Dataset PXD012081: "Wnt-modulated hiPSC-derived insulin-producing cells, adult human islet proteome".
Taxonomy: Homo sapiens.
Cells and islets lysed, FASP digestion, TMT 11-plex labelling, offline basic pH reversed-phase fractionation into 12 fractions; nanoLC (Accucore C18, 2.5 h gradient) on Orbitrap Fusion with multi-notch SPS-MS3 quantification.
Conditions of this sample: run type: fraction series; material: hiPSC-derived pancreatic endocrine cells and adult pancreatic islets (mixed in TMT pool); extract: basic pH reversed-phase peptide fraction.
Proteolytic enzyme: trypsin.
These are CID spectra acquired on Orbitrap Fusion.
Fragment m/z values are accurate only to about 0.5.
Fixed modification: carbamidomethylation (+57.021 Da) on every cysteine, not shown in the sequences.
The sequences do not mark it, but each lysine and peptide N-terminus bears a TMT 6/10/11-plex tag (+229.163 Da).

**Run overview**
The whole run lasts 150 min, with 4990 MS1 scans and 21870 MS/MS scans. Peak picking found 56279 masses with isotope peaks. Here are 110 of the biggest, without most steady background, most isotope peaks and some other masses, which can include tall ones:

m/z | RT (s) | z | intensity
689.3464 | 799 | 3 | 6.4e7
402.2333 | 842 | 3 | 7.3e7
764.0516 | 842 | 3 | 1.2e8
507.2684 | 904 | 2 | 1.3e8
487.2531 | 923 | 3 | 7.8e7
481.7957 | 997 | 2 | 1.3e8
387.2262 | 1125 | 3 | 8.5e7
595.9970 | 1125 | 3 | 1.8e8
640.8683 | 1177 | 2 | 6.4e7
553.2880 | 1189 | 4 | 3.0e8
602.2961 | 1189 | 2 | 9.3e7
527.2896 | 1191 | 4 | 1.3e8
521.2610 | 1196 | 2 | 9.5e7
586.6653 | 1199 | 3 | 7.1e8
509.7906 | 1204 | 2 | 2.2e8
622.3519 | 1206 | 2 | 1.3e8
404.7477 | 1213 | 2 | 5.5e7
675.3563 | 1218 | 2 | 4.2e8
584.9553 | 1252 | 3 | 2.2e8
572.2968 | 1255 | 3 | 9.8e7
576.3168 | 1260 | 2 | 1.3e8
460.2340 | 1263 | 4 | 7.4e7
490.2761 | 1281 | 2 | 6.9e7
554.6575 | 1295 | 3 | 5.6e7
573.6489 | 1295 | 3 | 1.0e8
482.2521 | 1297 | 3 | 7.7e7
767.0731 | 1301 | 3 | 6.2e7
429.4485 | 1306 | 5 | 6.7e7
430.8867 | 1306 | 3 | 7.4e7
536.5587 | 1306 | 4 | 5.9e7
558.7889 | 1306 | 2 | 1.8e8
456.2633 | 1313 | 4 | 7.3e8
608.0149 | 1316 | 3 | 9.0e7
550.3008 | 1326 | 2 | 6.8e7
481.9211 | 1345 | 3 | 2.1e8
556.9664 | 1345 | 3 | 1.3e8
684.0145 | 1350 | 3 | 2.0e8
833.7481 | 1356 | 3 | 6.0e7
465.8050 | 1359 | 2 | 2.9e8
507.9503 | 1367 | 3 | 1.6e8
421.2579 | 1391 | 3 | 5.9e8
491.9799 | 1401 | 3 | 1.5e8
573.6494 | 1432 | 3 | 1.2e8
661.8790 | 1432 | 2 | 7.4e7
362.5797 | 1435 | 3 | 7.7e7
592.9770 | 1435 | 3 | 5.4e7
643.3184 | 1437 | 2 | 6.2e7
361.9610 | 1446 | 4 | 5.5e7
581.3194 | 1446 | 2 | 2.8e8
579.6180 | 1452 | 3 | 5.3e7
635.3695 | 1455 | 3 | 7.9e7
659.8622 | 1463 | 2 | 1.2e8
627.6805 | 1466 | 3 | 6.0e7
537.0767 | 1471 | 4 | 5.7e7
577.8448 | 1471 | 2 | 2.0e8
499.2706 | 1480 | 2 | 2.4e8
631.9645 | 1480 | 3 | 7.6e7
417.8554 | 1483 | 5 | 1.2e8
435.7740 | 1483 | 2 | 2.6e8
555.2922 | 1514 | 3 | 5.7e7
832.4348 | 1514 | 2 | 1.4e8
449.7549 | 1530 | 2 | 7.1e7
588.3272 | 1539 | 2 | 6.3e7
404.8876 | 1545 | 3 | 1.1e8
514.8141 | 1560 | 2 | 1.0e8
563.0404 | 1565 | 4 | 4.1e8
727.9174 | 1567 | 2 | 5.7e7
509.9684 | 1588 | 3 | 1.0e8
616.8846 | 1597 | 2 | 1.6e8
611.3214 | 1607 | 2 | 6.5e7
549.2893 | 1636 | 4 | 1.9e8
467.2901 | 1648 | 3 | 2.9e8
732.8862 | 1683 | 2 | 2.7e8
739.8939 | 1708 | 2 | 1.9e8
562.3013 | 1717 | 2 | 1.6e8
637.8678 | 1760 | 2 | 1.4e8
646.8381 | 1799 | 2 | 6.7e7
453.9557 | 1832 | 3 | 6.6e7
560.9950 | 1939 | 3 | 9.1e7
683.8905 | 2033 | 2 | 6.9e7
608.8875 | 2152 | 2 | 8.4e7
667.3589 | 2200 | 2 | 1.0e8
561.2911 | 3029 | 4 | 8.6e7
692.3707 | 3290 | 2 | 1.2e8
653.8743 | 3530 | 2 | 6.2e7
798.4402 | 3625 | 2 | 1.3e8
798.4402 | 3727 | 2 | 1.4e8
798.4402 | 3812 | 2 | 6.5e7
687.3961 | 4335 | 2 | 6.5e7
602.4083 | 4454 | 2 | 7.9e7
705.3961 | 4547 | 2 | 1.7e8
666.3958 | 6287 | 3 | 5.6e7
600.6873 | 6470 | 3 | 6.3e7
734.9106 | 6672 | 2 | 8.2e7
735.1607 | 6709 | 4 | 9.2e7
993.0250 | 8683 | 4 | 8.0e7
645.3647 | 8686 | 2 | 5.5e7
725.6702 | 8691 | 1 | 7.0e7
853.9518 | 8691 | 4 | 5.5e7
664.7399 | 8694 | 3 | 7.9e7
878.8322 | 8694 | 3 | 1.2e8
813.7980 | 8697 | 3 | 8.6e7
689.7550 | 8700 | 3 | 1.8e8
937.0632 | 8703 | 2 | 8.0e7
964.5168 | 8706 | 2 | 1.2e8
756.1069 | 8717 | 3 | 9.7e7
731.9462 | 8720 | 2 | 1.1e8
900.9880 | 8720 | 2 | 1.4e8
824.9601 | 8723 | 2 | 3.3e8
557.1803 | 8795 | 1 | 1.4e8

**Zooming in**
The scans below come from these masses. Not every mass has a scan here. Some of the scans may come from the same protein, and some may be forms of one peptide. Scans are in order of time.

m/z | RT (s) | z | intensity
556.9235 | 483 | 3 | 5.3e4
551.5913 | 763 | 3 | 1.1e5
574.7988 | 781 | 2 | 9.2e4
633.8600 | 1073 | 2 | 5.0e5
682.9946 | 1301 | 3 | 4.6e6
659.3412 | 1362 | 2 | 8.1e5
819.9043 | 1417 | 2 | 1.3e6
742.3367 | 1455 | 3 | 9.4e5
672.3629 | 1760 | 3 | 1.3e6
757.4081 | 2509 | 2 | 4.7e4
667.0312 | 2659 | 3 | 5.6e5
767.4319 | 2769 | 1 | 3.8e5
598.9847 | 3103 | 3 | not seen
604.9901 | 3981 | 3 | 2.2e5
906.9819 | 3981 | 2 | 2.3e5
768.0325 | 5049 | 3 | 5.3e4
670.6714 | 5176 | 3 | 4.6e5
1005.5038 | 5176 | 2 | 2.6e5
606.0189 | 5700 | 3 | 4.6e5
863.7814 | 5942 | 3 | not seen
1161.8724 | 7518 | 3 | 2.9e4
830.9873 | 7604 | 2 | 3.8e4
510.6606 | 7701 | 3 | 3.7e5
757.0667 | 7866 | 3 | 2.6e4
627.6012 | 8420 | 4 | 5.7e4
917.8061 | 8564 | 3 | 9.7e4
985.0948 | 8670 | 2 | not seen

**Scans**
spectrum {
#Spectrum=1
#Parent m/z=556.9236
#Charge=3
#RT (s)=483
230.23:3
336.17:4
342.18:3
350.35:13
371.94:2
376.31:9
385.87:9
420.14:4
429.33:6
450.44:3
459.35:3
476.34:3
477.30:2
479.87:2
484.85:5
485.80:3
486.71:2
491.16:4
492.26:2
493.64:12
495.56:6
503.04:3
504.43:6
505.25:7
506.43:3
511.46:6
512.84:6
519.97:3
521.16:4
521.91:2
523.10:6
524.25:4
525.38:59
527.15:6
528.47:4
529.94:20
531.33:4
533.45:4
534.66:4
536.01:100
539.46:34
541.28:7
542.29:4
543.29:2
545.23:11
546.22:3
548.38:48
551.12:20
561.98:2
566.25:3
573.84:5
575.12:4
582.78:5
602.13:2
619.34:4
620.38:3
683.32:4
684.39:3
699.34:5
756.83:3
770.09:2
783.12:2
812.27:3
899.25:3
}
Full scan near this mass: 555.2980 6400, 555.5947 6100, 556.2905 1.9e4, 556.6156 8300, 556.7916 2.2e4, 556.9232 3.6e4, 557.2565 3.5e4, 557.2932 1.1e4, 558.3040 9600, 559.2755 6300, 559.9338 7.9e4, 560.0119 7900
First choice: CN(deam)GHASECM(ox)K
Match probability: 0.98
Could also be: -
Source protein: Laminin subunit gamma-1 (LAMC1, P11047)
What each peak is:
b4(2+): 350.35
y1: 376.31
b5(2+): 385.87
b7(2+): 493.64
b2: 505.25
b2 isotope: 506.43
b3-17 or y7-18(2+): 545.23
precursor-18(3+): 551.12
y8(2+): 582.78
y3: 683.32
b4: 699.34

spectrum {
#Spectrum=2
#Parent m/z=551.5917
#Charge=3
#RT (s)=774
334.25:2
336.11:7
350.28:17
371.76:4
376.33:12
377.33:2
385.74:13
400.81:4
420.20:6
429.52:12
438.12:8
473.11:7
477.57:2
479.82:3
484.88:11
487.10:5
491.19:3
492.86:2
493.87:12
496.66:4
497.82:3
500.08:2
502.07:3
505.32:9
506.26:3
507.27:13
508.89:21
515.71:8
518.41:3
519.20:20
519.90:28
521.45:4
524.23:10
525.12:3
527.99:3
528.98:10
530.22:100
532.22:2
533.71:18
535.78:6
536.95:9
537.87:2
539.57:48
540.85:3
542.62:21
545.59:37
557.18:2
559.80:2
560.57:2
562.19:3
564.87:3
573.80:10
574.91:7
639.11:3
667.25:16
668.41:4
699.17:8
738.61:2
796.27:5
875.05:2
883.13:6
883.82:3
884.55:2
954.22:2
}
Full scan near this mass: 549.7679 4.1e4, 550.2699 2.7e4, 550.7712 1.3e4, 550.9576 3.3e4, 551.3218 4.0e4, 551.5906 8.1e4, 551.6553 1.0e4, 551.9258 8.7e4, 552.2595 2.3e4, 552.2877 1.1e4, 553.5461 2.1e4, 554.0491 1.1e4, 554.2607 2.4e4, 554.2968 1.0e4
Relative to scan 1, this peptide measures about 16.00 Da lighter. The peaks in common include that scan's b2, b4, b4(2+), b5(2+), b7(2+) and y1. Moved by the same mass: that scan's y3 to 667.25.
First choice: CN(deam)GHASECMK
Match probability: 0.99
Could also be: -
Source protein: Laminin subunit gamma-1 (LAMC1, P11047)
What each peak is:
b4(2+): 350.28
y1: 376.33
y1 isotope: 377.33
b5(2+): 385.74
b6(2+): 429.52
b7-18(2+): 484.88
b7(2+): 493.87
b2: 505.32
b2 isotope: 506.26
y2: 507.27
precursor-18(3+): 545.59
b3: 562.19
b8(2+): 573.80
y3: 667.25
y3 isotope: 668.41
b4: 699.17
y4: 796.27

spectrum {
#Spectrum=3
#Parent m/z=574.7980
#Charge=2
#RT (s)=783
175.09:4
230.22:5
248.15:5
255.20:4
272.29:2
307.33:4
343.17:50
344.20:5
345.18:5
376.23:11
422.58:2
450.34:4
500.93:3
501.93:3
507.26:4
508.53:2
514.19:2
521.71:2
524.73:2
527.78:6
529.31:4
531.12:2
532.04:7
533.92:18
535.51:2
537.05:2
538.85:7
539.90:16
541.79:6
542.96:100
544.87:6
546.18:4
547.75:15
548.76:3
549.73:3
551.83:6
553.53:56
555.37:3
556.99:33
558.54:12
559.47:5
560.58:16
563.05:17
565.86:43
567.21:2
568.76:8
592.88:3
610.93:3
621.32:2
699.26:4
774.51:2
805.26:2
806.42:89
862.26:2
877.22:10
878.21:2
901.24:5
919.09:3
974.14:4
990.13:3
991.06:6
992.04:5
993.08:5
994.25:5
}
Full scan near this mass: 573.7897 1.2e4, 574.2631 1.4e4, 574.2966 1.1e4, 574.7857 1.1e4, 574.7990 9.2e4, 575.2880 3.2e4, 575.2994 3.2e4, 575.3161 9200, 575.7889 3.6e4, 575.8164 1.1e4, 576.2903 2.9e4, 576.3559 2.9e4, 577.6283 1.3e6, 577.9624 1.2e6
First choice: GYGPSDAPR
Match probability: 0.99
Could also be: -
Source protein: Epoxide hydrolase 3 (EPHX3, Q9H6B9)
What each peak is:
y1: 175.09
y3: 343.17
b2: 450.34
b3: 507.26
precursor-18(2+): 565.86
y7: 699.26
b6: 806.42
y8: 862.26
b7: 877.22
b7 isotope: 878.21

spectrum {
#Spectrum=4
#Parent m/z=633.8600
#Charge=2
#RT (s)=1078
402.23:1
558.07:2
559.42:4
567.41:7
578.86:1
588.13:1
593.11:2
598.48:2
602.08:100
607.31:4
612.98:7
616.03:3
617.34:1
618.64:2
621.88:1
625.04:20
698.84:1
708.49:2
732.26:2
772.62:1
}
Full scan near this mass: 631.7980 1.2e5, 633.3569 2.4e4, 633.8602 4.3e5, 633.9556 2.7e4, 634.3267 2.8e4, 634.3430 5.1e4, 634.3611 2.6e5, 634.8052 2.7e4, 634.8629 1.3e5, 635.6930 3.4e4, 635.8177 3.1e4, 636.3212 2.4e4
First choice: SLEGM(ox)QK
Match probability: 0.90
Could also be: -
Source protein: Anaphase-promoting complex subunit 7 (ANAPC7, Q9UJX3)
What each peak is:
b3: 559.42
b4-18: 598.48
precursor-18(2+): 625.04

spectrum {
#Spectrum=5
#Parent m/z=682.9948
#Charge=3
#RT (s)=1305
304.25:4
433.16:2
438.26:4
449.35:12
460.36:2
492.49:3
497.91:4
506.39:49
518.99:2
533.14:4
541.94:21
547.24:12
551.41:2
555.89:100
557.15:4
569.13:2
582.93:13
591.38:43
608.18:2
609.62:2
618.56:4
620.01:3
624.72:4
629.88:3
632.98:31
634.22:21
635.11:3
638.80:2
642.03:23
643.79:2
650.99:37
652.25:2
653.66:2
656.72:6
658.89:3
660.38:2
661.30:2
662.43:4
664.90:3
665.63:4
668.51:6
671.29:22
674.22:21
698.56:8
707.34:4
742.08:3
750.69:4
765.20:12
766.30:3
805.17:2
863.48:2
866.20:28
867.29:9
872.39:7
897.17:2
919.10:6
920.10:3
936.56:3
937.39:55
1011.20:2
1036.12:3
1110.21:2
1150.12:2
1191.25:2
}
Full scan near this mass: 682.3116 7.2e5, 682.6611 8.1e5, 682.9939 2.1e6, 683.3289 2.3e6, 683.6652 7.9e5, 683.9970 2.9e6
First choice: AHLGSSDNVATMSNEER
Match probability: 0.99
Could also be: -
Source protein: Soluble lamin-associated protein of 75 kDa (FAM169A, Q9Y6X4)
What each peak is:
y2: 304.25
y3: 433.16
b2: 438.26
b7(2+): 449.35
b8(2+): 506.39
y4: 547.24
b3: 551.41
b9(2+): 555.89
y16(3+) or b10-17(2+): 582.93
b10(2+): 591.38
y11(2+) or b11-18(2+): 632.98
y5: 634.22
y5 isotope: 635.11
b11(2+): 642.03
b12-18(2+): 698.56
b12(2+): 707.34
y6: 765.20
y6 isotope: 766.30
y7: 866.20
y7 isotope: 867.29
b15(2+): 872.39
y8: 937.39

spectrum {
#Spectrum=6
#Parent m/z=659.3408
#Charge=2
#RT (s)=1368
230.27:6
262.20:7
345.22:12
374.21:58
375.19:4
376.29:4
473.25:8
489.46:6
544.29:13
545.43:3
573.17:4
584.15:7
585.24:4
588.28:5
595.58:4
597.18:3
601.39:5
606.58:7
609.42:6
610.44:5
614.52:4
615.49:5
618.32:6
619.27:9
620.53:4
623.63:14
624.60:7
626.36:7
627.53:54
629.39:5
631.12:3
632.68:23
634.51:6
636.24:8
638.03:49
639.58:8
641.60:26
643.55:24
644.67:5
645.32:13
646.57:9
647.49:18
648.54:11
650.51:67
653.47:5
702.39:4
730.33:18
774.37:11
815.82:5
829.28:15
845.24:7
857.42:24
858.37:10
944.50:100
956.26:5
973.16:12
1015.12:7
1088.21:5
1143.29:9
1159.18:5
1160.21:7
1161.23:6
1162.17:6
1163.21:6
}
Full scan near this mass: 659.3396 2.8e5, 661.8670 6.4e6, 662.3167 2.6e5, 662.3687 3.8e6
First choice: DQAWVDAQR
Match probability: 0.99
Could also be: -
Source protein: E2F-associated phosphoprotein (EAPP, Q56P03)
What each peak is:
b1: 345.22
y3: 374.21
y3 isotope: 375.19
b2: 473.25
b3: 544.29
b3 isotope: 545.43
y5: 588.28
precursor-18(2+): 650.51
a4: 702.39
b4: 730.33
y6: 774.37
b5: 829.28
b6: 944.50

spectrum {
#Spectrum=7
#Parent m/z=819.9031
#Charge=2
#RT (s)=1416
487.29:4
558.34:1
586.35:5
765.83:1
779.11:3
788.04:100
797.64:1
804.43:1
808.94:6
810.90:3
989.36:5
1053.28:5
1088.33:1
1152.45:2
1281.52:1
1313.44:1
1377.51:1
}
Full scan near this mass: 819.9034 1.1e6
First choice: QEVPM(ox)YTGPESR
Match probability: 0.70
Could also be: QEVPM(ox)YTGSEPR - 0.20
The fragments do not clearly separate these candidates.
Source protein: Constitutive coactivator of peroxisome proliferator-activated receptor gamma (FAM120B, Q96EK7), if the peptide is right
What each peak is for the first candidate:
b2: 487.29
a3: 558.34
b3: 586.35
precursor-18(2+): 810.90
y9: 1053.28
b10: 1377.51

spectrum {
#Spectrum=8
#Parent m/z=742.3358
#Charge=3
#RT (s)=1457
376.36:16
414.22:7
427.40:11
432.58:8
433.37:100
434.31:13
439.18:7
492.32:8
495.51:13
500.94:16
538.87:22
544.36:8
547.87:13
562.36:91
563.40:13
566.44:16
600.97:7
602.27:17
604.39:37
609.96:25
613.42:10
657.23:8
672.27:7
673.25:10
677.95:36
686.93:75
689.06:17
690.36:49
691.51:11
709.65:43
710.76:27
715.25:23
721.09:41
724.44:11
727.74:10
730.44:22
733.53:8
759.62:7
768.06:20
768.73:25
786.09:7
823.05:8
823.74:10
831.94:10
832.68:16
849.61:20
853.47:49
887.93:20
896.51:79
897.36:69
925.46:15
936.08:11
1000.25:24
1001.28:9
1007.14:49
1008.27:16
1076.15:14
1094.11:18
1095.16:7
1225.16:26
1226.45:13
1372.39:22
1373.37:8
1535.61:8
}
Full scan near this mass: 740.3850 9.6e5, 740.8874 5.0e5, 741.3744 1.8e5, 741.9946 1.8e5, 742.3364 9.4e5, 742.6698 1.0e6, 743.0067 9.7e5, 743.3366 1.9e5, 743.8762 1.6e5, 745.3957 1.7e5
First choice: ADGESCSASMM(ox)YQEGK
Match probability: 0.95
Could also be: -
Source protein: Antithrombin-III (SERPINC1, P01008)
What each peak is:
y1: 376.36
y5(2+): 427.40
y2: 433.37
y2 isotope: 434.31
y6(2+): 500.94
b9-18(2+): 538.87
y3-18: 544.36
b9(2+): 547.87
y3: 562.36
y3 isotope: 563.40
y7(2+): 566.44
y8-18(2+): 600.97
b4: 602.27
b10-18(2+): 604.39
y8(2+): 609.96
b10(2+): 613.42
y4-18: 672.27
y4-17: 673.25
b11-18(2+): 677.95
b11(2+): 686.93
y10(2+) or b5: 689.06
y4: 690.36
y4 isotope: 691.51
y11(2+) or b12(2+): 768.73
b13(2+): 832.68
y5: 853.47
b14-18(2+): 887.93
b14(2+) or y14-18(2+): 896.51
b15(2+): 925.46
y6: 1000.25
y6 isotope: 1001.28
b8: 1007.14
b8 isotope: 1008.27
b11: 1372.39
b11 isotope: 1373.37
b12: 1535.61

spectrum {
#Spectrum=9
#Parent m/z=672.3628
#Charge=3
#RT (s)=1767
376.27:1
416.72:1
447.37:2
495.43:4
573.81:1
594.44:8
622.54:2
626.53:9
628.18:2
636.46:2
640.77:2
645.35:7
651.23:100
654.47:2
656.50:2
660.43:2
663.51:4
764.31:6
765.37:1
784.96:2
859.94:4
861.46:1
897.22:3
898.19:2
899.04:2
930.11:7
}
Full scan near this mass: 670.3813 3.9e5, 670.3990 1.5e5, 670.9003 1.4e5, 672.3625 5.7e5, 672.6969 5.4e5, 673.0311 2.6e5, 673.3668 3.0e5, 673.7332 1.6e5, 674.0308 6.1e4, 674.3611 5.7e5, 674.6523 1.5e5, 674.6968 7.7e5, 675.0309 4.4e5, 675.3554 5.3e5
First choice: SKWEM(ox)DTSEAK
Match probability: 0.99
Could also be: -
Source protein: YLP motif-containing protein 1 (YLPM1, P49750)
What each peak is:
b4(2+): 495.43
b6(2+): 626.53
y4-18: 645.35
b2-18: 656.50
y4: 663.51
y5: 764.31
y5 isotope: 765.37

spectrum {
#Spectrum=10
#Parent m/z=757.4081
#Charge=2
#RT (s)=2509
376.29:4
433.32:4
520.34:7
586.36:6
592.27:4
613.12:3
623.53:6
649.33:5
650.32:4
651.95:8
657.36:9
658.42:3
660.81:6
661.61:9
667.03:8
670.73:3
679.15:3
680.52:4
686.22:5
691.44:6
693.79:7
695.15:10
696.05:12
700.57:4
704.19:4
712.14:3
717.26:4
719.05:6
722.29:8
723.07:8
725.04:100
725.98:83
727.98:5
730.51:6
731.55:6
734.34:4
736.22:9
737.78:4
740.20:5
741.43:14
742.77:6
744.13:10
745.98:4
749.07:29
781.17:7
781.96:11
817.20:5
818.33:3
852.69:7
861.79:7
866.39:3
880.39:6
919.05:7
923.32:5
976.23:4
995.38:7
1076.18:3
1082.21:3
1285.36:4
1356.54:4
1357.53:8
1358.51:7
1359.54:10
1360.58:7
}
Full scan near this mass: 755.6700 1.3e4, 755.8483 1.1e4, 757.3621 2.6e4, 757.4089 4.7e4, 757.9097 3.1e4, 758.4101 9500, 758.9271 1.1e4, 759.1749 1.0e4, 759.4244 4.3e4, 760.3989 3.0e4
First choice: SFQCIESGK
Match probability: 0.90
Could also be: -
Source protein: Zinc finger protein 28 (ZNF28, P17035) (or a close relative)
What each peak is:
y1: 376.29
y2: 433.32
y3: 520.34
b3: 592.27
y4: 649.33
b4-18: 734.34

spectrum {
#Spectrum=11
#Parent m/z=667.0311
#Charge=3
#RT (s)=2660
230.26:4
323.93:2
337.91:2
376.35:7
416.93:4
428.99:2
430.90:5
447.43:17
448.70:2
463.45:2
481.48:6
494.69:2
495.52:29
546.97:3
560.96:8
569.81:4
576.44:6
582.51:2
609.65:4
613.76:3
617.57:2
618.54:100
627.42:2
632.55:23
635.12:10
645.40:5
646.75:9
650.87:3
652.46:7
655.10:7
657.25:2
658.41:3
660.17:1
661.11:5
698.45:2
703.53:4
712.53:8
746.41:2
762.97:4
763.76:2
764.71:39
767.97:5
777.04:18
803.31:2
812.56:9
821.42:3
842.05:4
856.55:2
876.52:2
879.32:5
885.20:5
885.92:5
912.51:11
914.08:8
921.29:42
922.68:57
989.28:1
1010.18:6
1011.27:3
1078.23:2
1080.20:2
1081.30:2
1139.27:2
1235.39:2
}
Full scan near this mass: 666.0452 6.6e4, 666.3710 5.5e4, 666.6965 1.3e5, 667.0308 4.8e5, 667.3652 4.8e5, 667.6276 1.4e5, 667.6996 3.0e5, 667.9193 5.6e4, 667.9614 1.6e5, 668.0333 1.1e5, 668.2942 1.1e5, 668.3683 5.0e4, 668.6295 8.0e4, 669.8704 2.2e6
Against scan 9, the neutral mass is about 16.00 Da lighter. Shared peaks include that scan's b4(2+) and y5. Shifted by that mass, divided by the ion's charge: that scan's b6(2+) to 618.54.
First choice: SKWEMDTSEAK
Match probability: 0.99
Could also be: -
Source protein: YLP motif-containing protein 1 (YLPM1, P49750)
What each peak is:
b2(2+): 337.91
y1: 376.35
b3(2+): 430.90
y2: 447.43
b4(2+): 495.52
b5(2+): 560.96
y3: 576.44
b6(2+): 618.54
y4-18: 645.40
b8(2+): 712.53
y5: 764.71
b9(2+): 777.04
b10(2+): 812.56
y10(2+): 842.05

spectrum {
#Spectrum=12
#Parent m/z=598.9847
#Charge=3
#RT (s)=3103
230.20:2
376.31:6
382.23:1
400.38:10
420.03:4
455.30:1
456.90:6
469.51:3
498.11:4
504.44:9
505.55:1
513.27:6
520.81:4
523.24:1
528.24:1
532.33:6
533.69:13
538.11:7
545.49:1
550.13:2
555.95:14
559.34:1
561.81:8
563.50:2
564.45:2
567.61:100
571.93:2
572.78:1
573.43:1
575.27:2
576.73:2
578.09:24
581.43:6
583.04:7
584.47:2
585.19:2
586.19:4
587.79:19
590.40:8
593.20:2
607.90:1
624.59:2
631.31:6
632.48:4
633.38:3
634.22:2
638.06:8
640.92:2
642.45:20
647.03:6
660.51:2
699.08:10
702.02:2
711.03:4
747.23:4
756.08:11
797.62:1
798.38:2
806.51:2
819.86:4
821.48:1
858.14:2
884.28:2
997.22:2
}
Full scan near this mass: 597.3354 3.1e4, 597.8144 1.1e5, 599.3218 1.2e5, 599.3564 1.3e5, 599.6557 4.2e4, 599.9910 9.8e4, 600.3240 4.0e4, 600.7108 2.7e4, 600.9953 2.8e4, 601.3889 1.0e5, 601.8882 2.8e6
First choice: QHLDDVGAVPMVER
Match probability: 0.90
Could also be: -
Source protein: KAT8 regulatory NSL complex subunit 1 (KANSL1, Q7Z3B3)
What each peak is:
b8(2+): 533.69
b9(2+): 583.04
b3-18: 590.40

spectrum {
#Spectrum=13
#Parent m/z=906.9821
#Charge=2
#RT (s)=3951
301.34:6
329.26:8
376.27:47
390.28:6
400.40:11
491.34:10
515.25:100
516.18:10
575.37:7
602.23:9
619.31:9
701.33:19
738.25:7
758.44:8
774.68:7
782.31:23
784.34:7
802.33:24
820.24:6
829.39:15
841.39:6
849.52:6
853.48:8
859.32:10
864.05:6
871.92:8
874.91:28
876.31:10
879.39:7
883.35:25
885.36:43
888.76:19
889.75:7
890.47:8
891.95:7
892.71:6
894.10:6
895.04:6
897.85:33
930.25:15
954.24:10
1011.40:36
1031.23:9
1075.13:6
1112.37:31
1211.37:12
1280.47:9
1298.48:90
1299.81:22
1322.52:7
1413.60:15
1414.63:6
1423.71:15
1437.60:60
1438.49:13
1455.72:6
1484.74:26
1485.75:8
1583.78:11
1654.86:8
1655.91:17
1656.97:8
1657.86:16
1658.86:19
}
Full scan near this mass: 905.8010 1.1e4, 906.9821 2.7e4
First choice: VADWTGATYQDK
Match probability: 0.99
Could also be: -
Source protein: Eukaryotic translation initiation factor 3 subunit D (EIF3D, O15371)
What each peak is:
b1: 329.26
y1: 376.27
y2: 491.34
b3: 515.25
b3 isotope: 516.18
y3-17: 602.23
y3: 619.31
b4: 701.33
y4: 782.31
b5-18: 784.34
b5: 802.33
b6-18: 841.39
b6: 859.32
y5: 883.35
precursor-18(2+): 897.85
b7: 930.25
y7: 1011.40
y8: 1112.37
y9-18: 1280.47
y9: 1298.48
b10: 1322.52
y10: 1413.60
y10 isotope: 1414.63
b11: 1437.60
b11 isotope: 1438.49
y11: 1484.74
y11 isotope: 1485.75

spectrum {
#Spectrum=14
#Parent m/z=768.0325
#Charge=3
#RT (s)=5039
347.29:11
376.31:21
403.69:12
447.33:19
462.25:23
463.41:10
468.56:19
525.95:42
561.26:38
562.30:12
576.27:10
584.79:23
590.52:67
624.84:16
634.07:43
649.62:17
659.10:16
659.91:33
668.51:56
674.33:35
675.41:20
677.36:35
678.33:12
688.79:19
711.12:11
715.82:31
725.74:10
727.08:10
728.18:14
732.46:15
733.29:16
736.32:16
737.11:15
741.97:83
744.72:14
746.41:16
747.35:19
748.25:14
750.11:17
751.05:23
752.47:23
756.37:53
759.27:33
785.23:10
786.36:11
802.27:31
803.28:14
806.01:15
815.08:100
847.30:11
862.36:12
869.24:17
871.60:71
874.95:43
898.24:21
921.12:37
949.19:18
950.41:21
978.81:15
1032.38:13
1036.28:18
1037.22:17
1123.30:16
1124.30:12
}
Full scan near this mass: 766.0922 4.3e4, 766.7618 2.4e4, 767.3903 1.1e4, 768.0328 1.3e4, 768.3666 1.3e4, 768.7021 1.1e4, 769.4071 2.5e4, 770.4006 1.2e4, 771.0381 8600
First choice: YFHEEDESSFQLVDTAR
Match probability: 0.99
Could also be: -
Source protein: Eukaryotic translation initiation factor 3 subunit D (EIF3D, O15371)
What each peak is:
y3: 347.29
b4(2+): 403.69
y4: 462.25
b6(2+): 525.95
y5: 561.26
b7(2+): 590.52
b8-18(2+): 624.84
b8(2+): 634.07
b9-18(2+): 668.51
y6: 674.33
b3 or b9(2+): 677.36
b10-18(2+): 741.97
b10(2+): 751.05
y7: 802.27
y7 isotope: 803.28
b11-18(2+): 806.01
b11(2+): 815.08
b12-18(2+): 862.36
b12(2+): 871.60
b13(2+): 921.12

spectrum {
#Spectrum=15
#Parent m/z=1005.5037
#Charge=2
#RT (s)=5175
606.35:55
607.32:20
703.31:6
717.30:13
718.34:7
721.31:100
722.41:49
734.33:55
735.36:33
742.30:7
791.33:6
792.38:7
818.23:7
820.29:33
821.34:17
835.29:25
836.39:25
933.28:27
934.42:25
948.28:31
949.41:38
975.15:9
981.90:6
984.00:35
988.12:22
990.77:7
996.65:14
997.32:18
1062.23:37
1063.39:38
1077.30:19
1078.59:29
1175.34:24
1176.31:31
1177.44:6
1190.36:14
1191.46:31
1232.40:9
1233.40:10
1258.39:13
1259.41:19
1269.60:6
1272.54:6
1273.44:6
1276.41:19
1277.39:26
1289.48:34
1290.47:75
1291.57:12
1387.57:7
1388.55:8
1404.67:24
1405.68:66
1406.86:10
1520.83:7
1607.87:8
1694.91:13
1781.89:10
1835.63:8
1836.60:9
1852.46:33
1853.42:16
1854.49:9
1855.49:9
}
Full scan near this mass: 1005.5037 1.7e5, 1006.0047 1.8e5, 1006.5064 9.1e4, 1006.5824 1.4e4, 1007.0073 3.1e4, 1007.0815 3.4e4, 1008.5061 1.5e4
First choice: SSSDDVIELTPSNFNR
Match probability: 0.99
Could also be: -
Source protein: Protein disulfide-isomerase A6 (PDIA6, Q15084)
What each peak is:
b4: 606.35
b4 isotope: 607.32
b5-18: 703.31
y6-17: 717.30
y6-17 isotope: 718.34
b5: 721.31
b5 isotope: 722.41
y6: 734.33
y6 isotope: 735.36
a6: 792.38
y7-17: 818.23
b6: 820.29
b6 isotope: 821.34
y7: 835.29
b7: 933.28
y8: 948.28
precursor-18(2+): 996.65
b8: 1062.23
y9: 1077.30
b9: 1175.34
y10: 1190.36
b10-18: 1258.39
y11-17: 1272.54
y11-17 isotope: 1273.44
b10: 1276.41
y11: 1289.48
y12-17: 1387.57
y12: 1404.67
b15: 1835.63
b15 isotope: 1836.60

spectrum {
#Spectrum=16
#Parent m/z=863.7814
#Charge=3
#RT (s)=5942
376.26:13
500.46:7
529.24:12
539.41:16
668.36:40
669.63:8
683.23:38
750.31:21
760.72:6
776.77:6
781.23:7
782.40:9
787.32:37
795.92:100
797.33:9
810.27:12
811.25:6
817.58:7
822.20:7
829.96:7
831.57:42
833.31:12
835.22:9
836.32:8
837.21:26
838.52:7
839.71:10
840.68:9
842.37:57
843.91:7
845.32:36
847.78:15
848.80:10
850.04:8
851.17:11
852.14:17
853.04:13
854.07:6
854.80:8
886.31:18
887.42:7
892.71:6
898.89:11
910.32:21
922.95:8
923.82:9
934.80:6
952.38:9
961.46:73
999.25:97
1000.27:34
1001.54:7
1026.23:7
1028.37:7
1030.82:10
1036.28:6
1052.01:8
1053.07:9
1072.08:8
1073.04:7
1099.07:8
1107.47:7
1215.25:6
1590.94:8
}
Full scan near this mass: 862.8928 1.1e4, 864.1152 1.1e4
First choice: ANNPPYLPPEAEDGNIEYK
Match probability: 0.90
Could also be: -
Source protein: GTP-binding protein 2 (GTPBP2, Q9BX10)
What each peak is:
y1: 376.26
b3: 529.24
y2: 539.41
y3: 668.36
y12(2+): 795.92
b13-18(2+): 810.27
b14(2+): 847.78
b6: 886.31
b6 isotope: 887.42
y6: 952.38
b16(2+): 961.46
b7: 999.25
b7 isotope: 1000.27
b17(2+): 1026.23
y16(2+): 1030.82
b18(2+): 1107.47
y12: 1590.94

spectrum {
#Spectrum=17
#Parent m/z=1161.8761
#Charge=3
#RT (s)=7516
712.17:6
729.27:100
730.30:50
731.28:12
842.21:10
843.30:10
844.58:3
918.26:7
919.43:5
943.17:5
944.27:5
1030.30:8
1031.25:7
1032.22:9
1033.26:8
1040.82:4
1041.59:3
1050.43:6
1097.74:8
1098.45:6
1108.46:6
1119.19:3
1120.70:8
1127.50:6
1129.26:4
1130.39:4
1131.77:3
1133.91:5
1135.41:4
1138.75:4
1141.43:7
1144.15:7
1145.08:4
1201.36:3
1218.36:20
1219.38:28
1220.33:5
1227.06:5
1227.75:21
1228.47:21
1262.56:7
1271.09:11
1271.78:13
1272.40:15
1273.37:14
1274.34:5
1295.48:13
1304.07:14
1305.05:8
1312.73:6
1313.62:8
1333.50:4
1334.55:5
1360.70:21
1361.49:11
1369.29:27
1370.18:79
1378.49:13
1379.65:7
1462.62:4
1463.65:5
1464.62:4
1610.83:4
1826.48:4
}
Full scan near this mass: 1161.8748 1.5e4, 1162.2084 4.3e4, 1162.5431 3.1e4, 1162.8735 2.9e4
First choice: TPDDFLNSVDEM(ox)DTGDTINQSTLPSQQNR
Match probability: 0.90
Could also be: -
Source protein: Transcriptional coactivator YAP1 (YAP1, P46937)
What each peak is:
y6-17: 712.17
y6: 729.27
y6 isotope: 730.30
y7: 842.21
b6: 918.26
b6 isotope: 919.43
y8: 943.17
y9: 1030.30
y9 isotope: 1031.25
b7: 1032.22
b17-18(2+): 1040.82
b18-18(2+) or b18-17(2+): 1097.74
y10-17: 1141.43
b9-17: 1201.36
b9 or b20-18(2+): 1218.36
b20(2+): 1227.75
b21(2+): 1271.09
y11: 1272.40
y11 isotope: 1273.37
b10: 1333.50
b23(2+): 1378.49

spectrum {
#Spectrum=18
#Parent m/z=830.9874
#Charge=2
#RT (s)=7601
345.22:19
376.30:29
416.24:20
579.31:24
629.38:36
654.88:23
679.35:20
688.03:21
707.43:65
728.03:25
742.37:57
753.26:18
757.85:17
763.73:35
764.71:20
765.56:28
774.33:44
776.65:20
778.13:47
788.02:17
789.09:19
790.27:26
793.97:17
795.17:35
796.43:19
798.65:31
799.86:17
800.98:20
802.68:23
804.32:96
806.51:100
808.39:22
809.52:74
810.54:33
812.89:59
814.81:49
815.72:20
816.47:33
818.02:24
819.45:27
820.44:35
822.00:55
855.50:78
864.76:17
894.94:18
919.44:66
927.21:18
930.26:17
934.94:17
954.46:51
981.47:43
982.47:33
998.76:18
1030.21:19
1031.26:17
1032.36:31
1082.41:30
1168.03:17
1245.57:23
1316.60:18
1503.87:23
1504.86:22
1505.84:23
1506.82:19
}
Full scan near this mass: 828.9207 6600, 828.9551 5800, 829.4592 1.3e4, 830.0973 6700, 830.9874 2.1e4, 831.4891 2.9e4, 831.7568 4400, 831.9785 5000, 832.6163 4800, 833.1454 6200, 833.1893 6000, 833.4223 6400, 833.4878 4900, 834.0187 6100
First choice: DNSYPLVLGPK
Match probability: 0.40
Could also be: DNSYPLLVGPK - 0.05
These differ by one swap of neighbours.
Source protein: Protein SHMOOSE (C0HM83), if the peptide is right
What each peak is for the first candidate:
b1: 345.22
y1: 376.30
y5: 742.37
b5: 806.51
precursor-18(2+): 822.00
y6: 855.50
b6: 919.44
y10: 1316.60

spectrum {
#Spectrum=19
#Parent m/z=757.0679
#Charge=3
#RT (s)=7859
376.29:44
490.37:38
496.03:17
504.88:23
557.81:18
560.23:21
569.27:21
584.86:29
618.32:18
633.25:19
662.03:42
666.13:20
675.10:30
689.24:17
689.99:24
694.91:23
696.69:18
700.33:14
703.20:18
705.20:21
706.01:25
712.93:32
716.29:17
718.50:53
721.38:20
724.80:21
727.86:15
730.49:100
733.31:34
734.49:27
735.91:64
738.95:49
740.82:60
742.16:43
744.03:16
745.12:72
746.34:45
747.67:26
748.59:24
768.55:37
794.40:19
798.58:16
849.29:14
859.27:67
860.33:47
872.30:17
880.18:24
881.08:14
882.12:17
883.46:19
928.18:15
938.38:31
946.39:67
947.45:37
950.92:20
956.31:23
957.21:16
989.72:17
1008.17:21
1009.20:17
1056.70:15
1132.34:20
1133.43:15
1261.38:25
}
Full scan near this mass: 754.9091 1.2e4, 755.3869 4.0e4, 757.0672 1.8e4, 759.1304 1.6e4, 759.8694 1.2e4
First choice: FQQILSWQQM(ox)DQNK isolated at M+1
Match probability: 0.99
Could also be: -
Source protein: E3 ubiquitin-protein ligase LRSAM1 (LRSAM1, Q6UWE0)
What each peak is:
y1: 376.29
y2: 490.37
b7-18(2+): 557.81
y3: 618.32
b3: 633.25
y8(2+): 662.03
b9(2+): 694.91
y9(2+): 705.20
y4-17: 716.29
y4: 733.31
b10(2+): 768.55
b5: 859.27
b5 isotope: 860.33
y5: 880.18
y5 isotope: 881.08
b6 or y13(2+): 946.39

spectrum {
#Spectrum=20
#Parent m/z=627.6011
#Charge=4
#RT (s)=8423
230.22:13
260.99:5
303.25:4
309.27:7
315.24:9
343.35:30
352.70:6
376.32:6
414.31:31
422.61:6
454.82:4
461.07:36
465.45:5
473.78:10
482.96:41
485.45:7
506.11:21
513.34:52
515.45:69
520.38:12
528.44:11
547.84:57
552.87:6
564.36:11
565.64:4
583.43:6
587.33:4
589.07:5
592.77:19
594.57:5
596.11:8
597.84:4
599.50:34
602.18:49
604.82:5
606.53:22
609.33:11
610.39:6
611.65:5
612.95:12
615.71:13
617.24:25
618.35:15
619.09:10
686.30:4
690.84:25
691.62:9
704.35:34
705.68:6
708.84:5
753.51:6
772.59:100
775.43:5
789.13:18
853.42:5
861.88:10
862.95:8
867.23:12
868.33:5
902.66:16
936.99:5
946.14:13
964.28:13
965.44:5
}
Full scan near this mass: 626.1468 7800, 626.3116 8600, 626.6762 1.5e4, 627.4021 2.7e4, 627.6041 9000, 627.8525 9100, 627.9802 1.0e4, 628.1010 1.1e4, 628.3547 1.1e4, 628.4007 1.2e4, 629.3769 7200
First choice: AHIKFPIDYPYSPPTFR
Match probability: 0.99
Could also be: -
Source protein: Ubiquitin-conjugating enzyme E2 R2 (UBE2R2, Q712K3)
What each peak is:
y5(2+): 309.27
b8(3+): 461.07
y8-18(2+): 473.78
y8(2+): 482.96
b9(3+): 515.45
y4: 520.38
b5(2+): 528.44
b10(3+): 547.84
y9(2+): 564.36
b11(3+): 602.18
y10-18(2+): 612.95
y5: 617.24
y6-18: 686.30
b8(2+) or y15(3+): 690.84
y6: 704.35
b9(2+): 772.59
y7: 867.23
y7 isotope: 868.33
b11(2+): 902.66
b12(2+): 946.14
y8: 964.28
y8 isotope: 965.44

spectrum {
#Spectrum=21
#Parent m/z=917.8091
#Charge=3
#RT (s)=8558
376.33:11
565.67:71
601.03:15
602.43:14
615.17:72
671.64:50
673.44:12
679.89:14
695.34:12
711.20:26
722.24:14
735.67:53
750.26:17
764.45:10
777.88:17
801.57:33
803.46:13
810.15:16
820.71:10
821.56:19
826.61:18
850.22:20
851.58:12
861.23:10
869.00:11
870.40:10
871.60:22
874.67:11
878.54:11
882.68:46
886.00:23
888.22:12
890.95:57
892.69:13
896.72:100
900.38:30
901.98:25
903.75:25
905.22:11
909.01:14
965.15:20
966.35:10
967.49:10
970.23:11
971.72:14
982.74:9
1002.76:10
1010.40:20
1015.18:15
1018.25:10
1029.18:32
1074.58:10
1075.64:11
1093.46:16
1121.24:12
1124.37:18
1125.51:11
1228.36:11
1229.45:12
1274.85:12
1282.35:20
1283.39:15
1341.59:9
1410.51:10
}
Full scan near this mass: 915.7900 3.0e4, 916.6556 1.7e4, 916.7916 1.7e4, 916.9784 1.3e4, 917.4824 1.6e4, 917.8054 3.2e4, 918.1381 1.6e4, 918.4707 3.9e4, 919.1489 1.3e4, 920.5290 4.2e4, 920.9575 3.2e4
First choice: RSSNEVLNVIQGNTTVDELM(ox)MR
Match probability: 0.45
Could also be: RSSNEVLNVIQGNTTVDELMM(ox)R - 0.45
Positional isomers that this scan does not fully resolve.
Source protein: FAS-associated factor 1 (FAF1, Q9UNN5)
What each peak is for the first candidate:
b8(2+): 565.67
b9(2+): 615.17
b10(2+): 671.64
y5: 695.34
b11(2+): 735.67
b5: 803.46
y6: 810.15
y15(2+): 869.00
b14(2+): 871.60
b16(2+): 971.72
y8: 1010.40
b17(2+): 1029.18
y9-18 or b18(2+): 1093.46
b10: 1341.59
y12: 1410.51

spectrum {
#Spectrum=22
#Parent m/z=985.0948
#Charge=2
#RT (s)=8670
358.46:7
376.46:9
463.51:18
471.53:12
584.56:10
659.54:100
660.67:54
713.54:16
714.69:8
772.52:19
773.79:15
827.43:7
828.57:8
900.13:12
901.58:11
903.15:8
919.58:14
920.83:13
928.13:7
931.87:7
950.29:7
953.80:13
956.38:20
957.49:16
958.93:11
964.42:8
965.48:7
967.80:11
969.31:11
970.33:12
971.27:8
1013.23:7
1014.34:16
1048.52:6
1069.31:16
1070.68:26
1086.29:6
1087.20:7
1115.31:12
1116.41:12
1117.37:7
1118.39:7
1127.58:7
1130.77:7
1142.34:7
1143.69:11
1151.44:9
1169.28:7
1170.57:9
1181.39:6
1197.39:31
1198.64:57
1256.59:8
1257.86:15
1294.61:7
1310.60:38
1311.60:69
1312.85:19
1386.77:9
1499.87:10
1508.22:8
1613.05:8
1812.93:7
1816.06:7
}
First choice: QILENELQIPVSK
Match probability: 0.99
Could also be: -
Source protein: FAS-associated factor 1 (FAF1, Q9UNN5)
What each peak is:
y1: 376.46
y2: 463.51
b2: 471.53
b3: 584.56
y4: 659.54
y4 isotope: 660.67
b4: 713.54
b4 isotope: 714.69
y5: 772.52
b5: 827.43
b6: 956.38
b6 isotope: 957.49
b7: 1069.31
b8: 1197.39
y9: 1256.59
b9: 1310.60

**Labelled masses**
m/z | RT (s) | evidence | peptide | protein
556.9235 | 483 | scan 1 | CN(deam)GHASECM(ox)K | LAMC1
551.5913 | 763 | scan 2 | CN(deam)GHASECMK | LAMC1
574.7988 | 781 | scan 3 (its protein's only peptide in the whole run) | GYGPSDAPR | EPHX3 (rests on one peptide)
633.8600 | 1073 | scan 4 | SLEGM(ox)QK | ANAPC7
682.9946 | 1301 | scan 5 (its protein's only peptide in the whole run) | AHLGSSDNVATMSNEER | FAM169A (rests on one peptide)
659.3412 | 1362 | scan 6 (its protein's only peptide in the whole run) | DQAWVDAQR | EAPP (rests on one peptide)
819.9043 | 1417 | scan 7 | QEVPM(ox)YTGPESR (uncertain) | FAM120B, if the peptide is right
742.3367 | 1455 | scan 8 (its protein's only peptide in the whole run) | ADGESCSASMM(ox)YQEGK | SERPINC1 (rests on one peptide)
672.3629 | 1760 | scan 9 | SKWEM(ox)DTSEAK | YLPM1
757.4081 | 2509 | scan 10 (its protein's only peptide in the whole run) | SFQCIESGK | ZNF28 (or a close relative) (rests on one peptide)
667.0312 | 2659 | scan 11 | SKWEMDTSEAK | YLPM1
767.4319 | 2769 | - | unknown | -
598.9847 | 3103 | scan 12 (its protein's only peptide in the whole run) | QHLDDVGAVPMVER | KANSL1 (rests on one peptide)
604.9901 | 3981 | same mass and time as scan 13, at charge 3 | VADWTGATYQDK | EIF3D
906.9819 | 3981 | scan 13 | VADWTGATYQDK | EIF3D
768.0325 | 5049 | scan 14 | YFHEEDESSFQLVDTAR | EIF3D
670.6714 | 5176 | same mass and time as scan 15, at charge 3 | SSSDDVIELTPSNFNR | PDIA6
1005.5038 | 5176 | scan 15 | SSSDDVIELTPSNFNR | PDIA6
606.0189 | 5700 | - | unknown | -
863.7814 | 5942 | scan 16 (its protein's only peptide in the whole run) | ANNPPYLPPEAEDGNIEYK | GTPBP2 (rests on one peptide)
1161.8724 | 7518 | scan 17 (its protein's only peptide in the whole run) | TPDDFLNSVDEM(ox)DTGDTINQSTLPSQQNR | YAP1 (rests on one peptide)
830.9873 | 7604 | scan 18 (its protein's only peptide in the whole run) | DNSYPLVLGPK (only a guess) | Protein SHMOOSE (C0HM83), if the peptide is right (rests on one peptide)
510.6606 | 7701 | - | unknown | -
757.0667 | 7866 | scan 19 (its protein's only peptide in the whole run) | FQQILSWQQM(ox)DQNK isolated at M+1 | LRSAM1 (rests on one peptide)
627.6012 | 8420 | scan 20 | AHIKFPIDYPYSPPTFR | UBE2R2
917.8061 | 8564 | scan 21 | RSSNEVLNVIQGNTTVDELM(ox)MR (site uncertain) | FAF1
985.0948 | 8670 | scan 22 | QILENELQIPVSK | FAF1

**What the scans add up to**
- Scans 13 and 14: 2 peptides of Eukaryotic translation initiation factor 3 subunit D (EIF3D, O15371). These scans cover residues 42-53 and 71-87 of its 548 residues.
- Scans 21 and 22: 2 peptides of FAS-associated factor 1 (FAF1, Q9UNN5). These scans cover residues 127-139 and 458-479 of its 650 residues.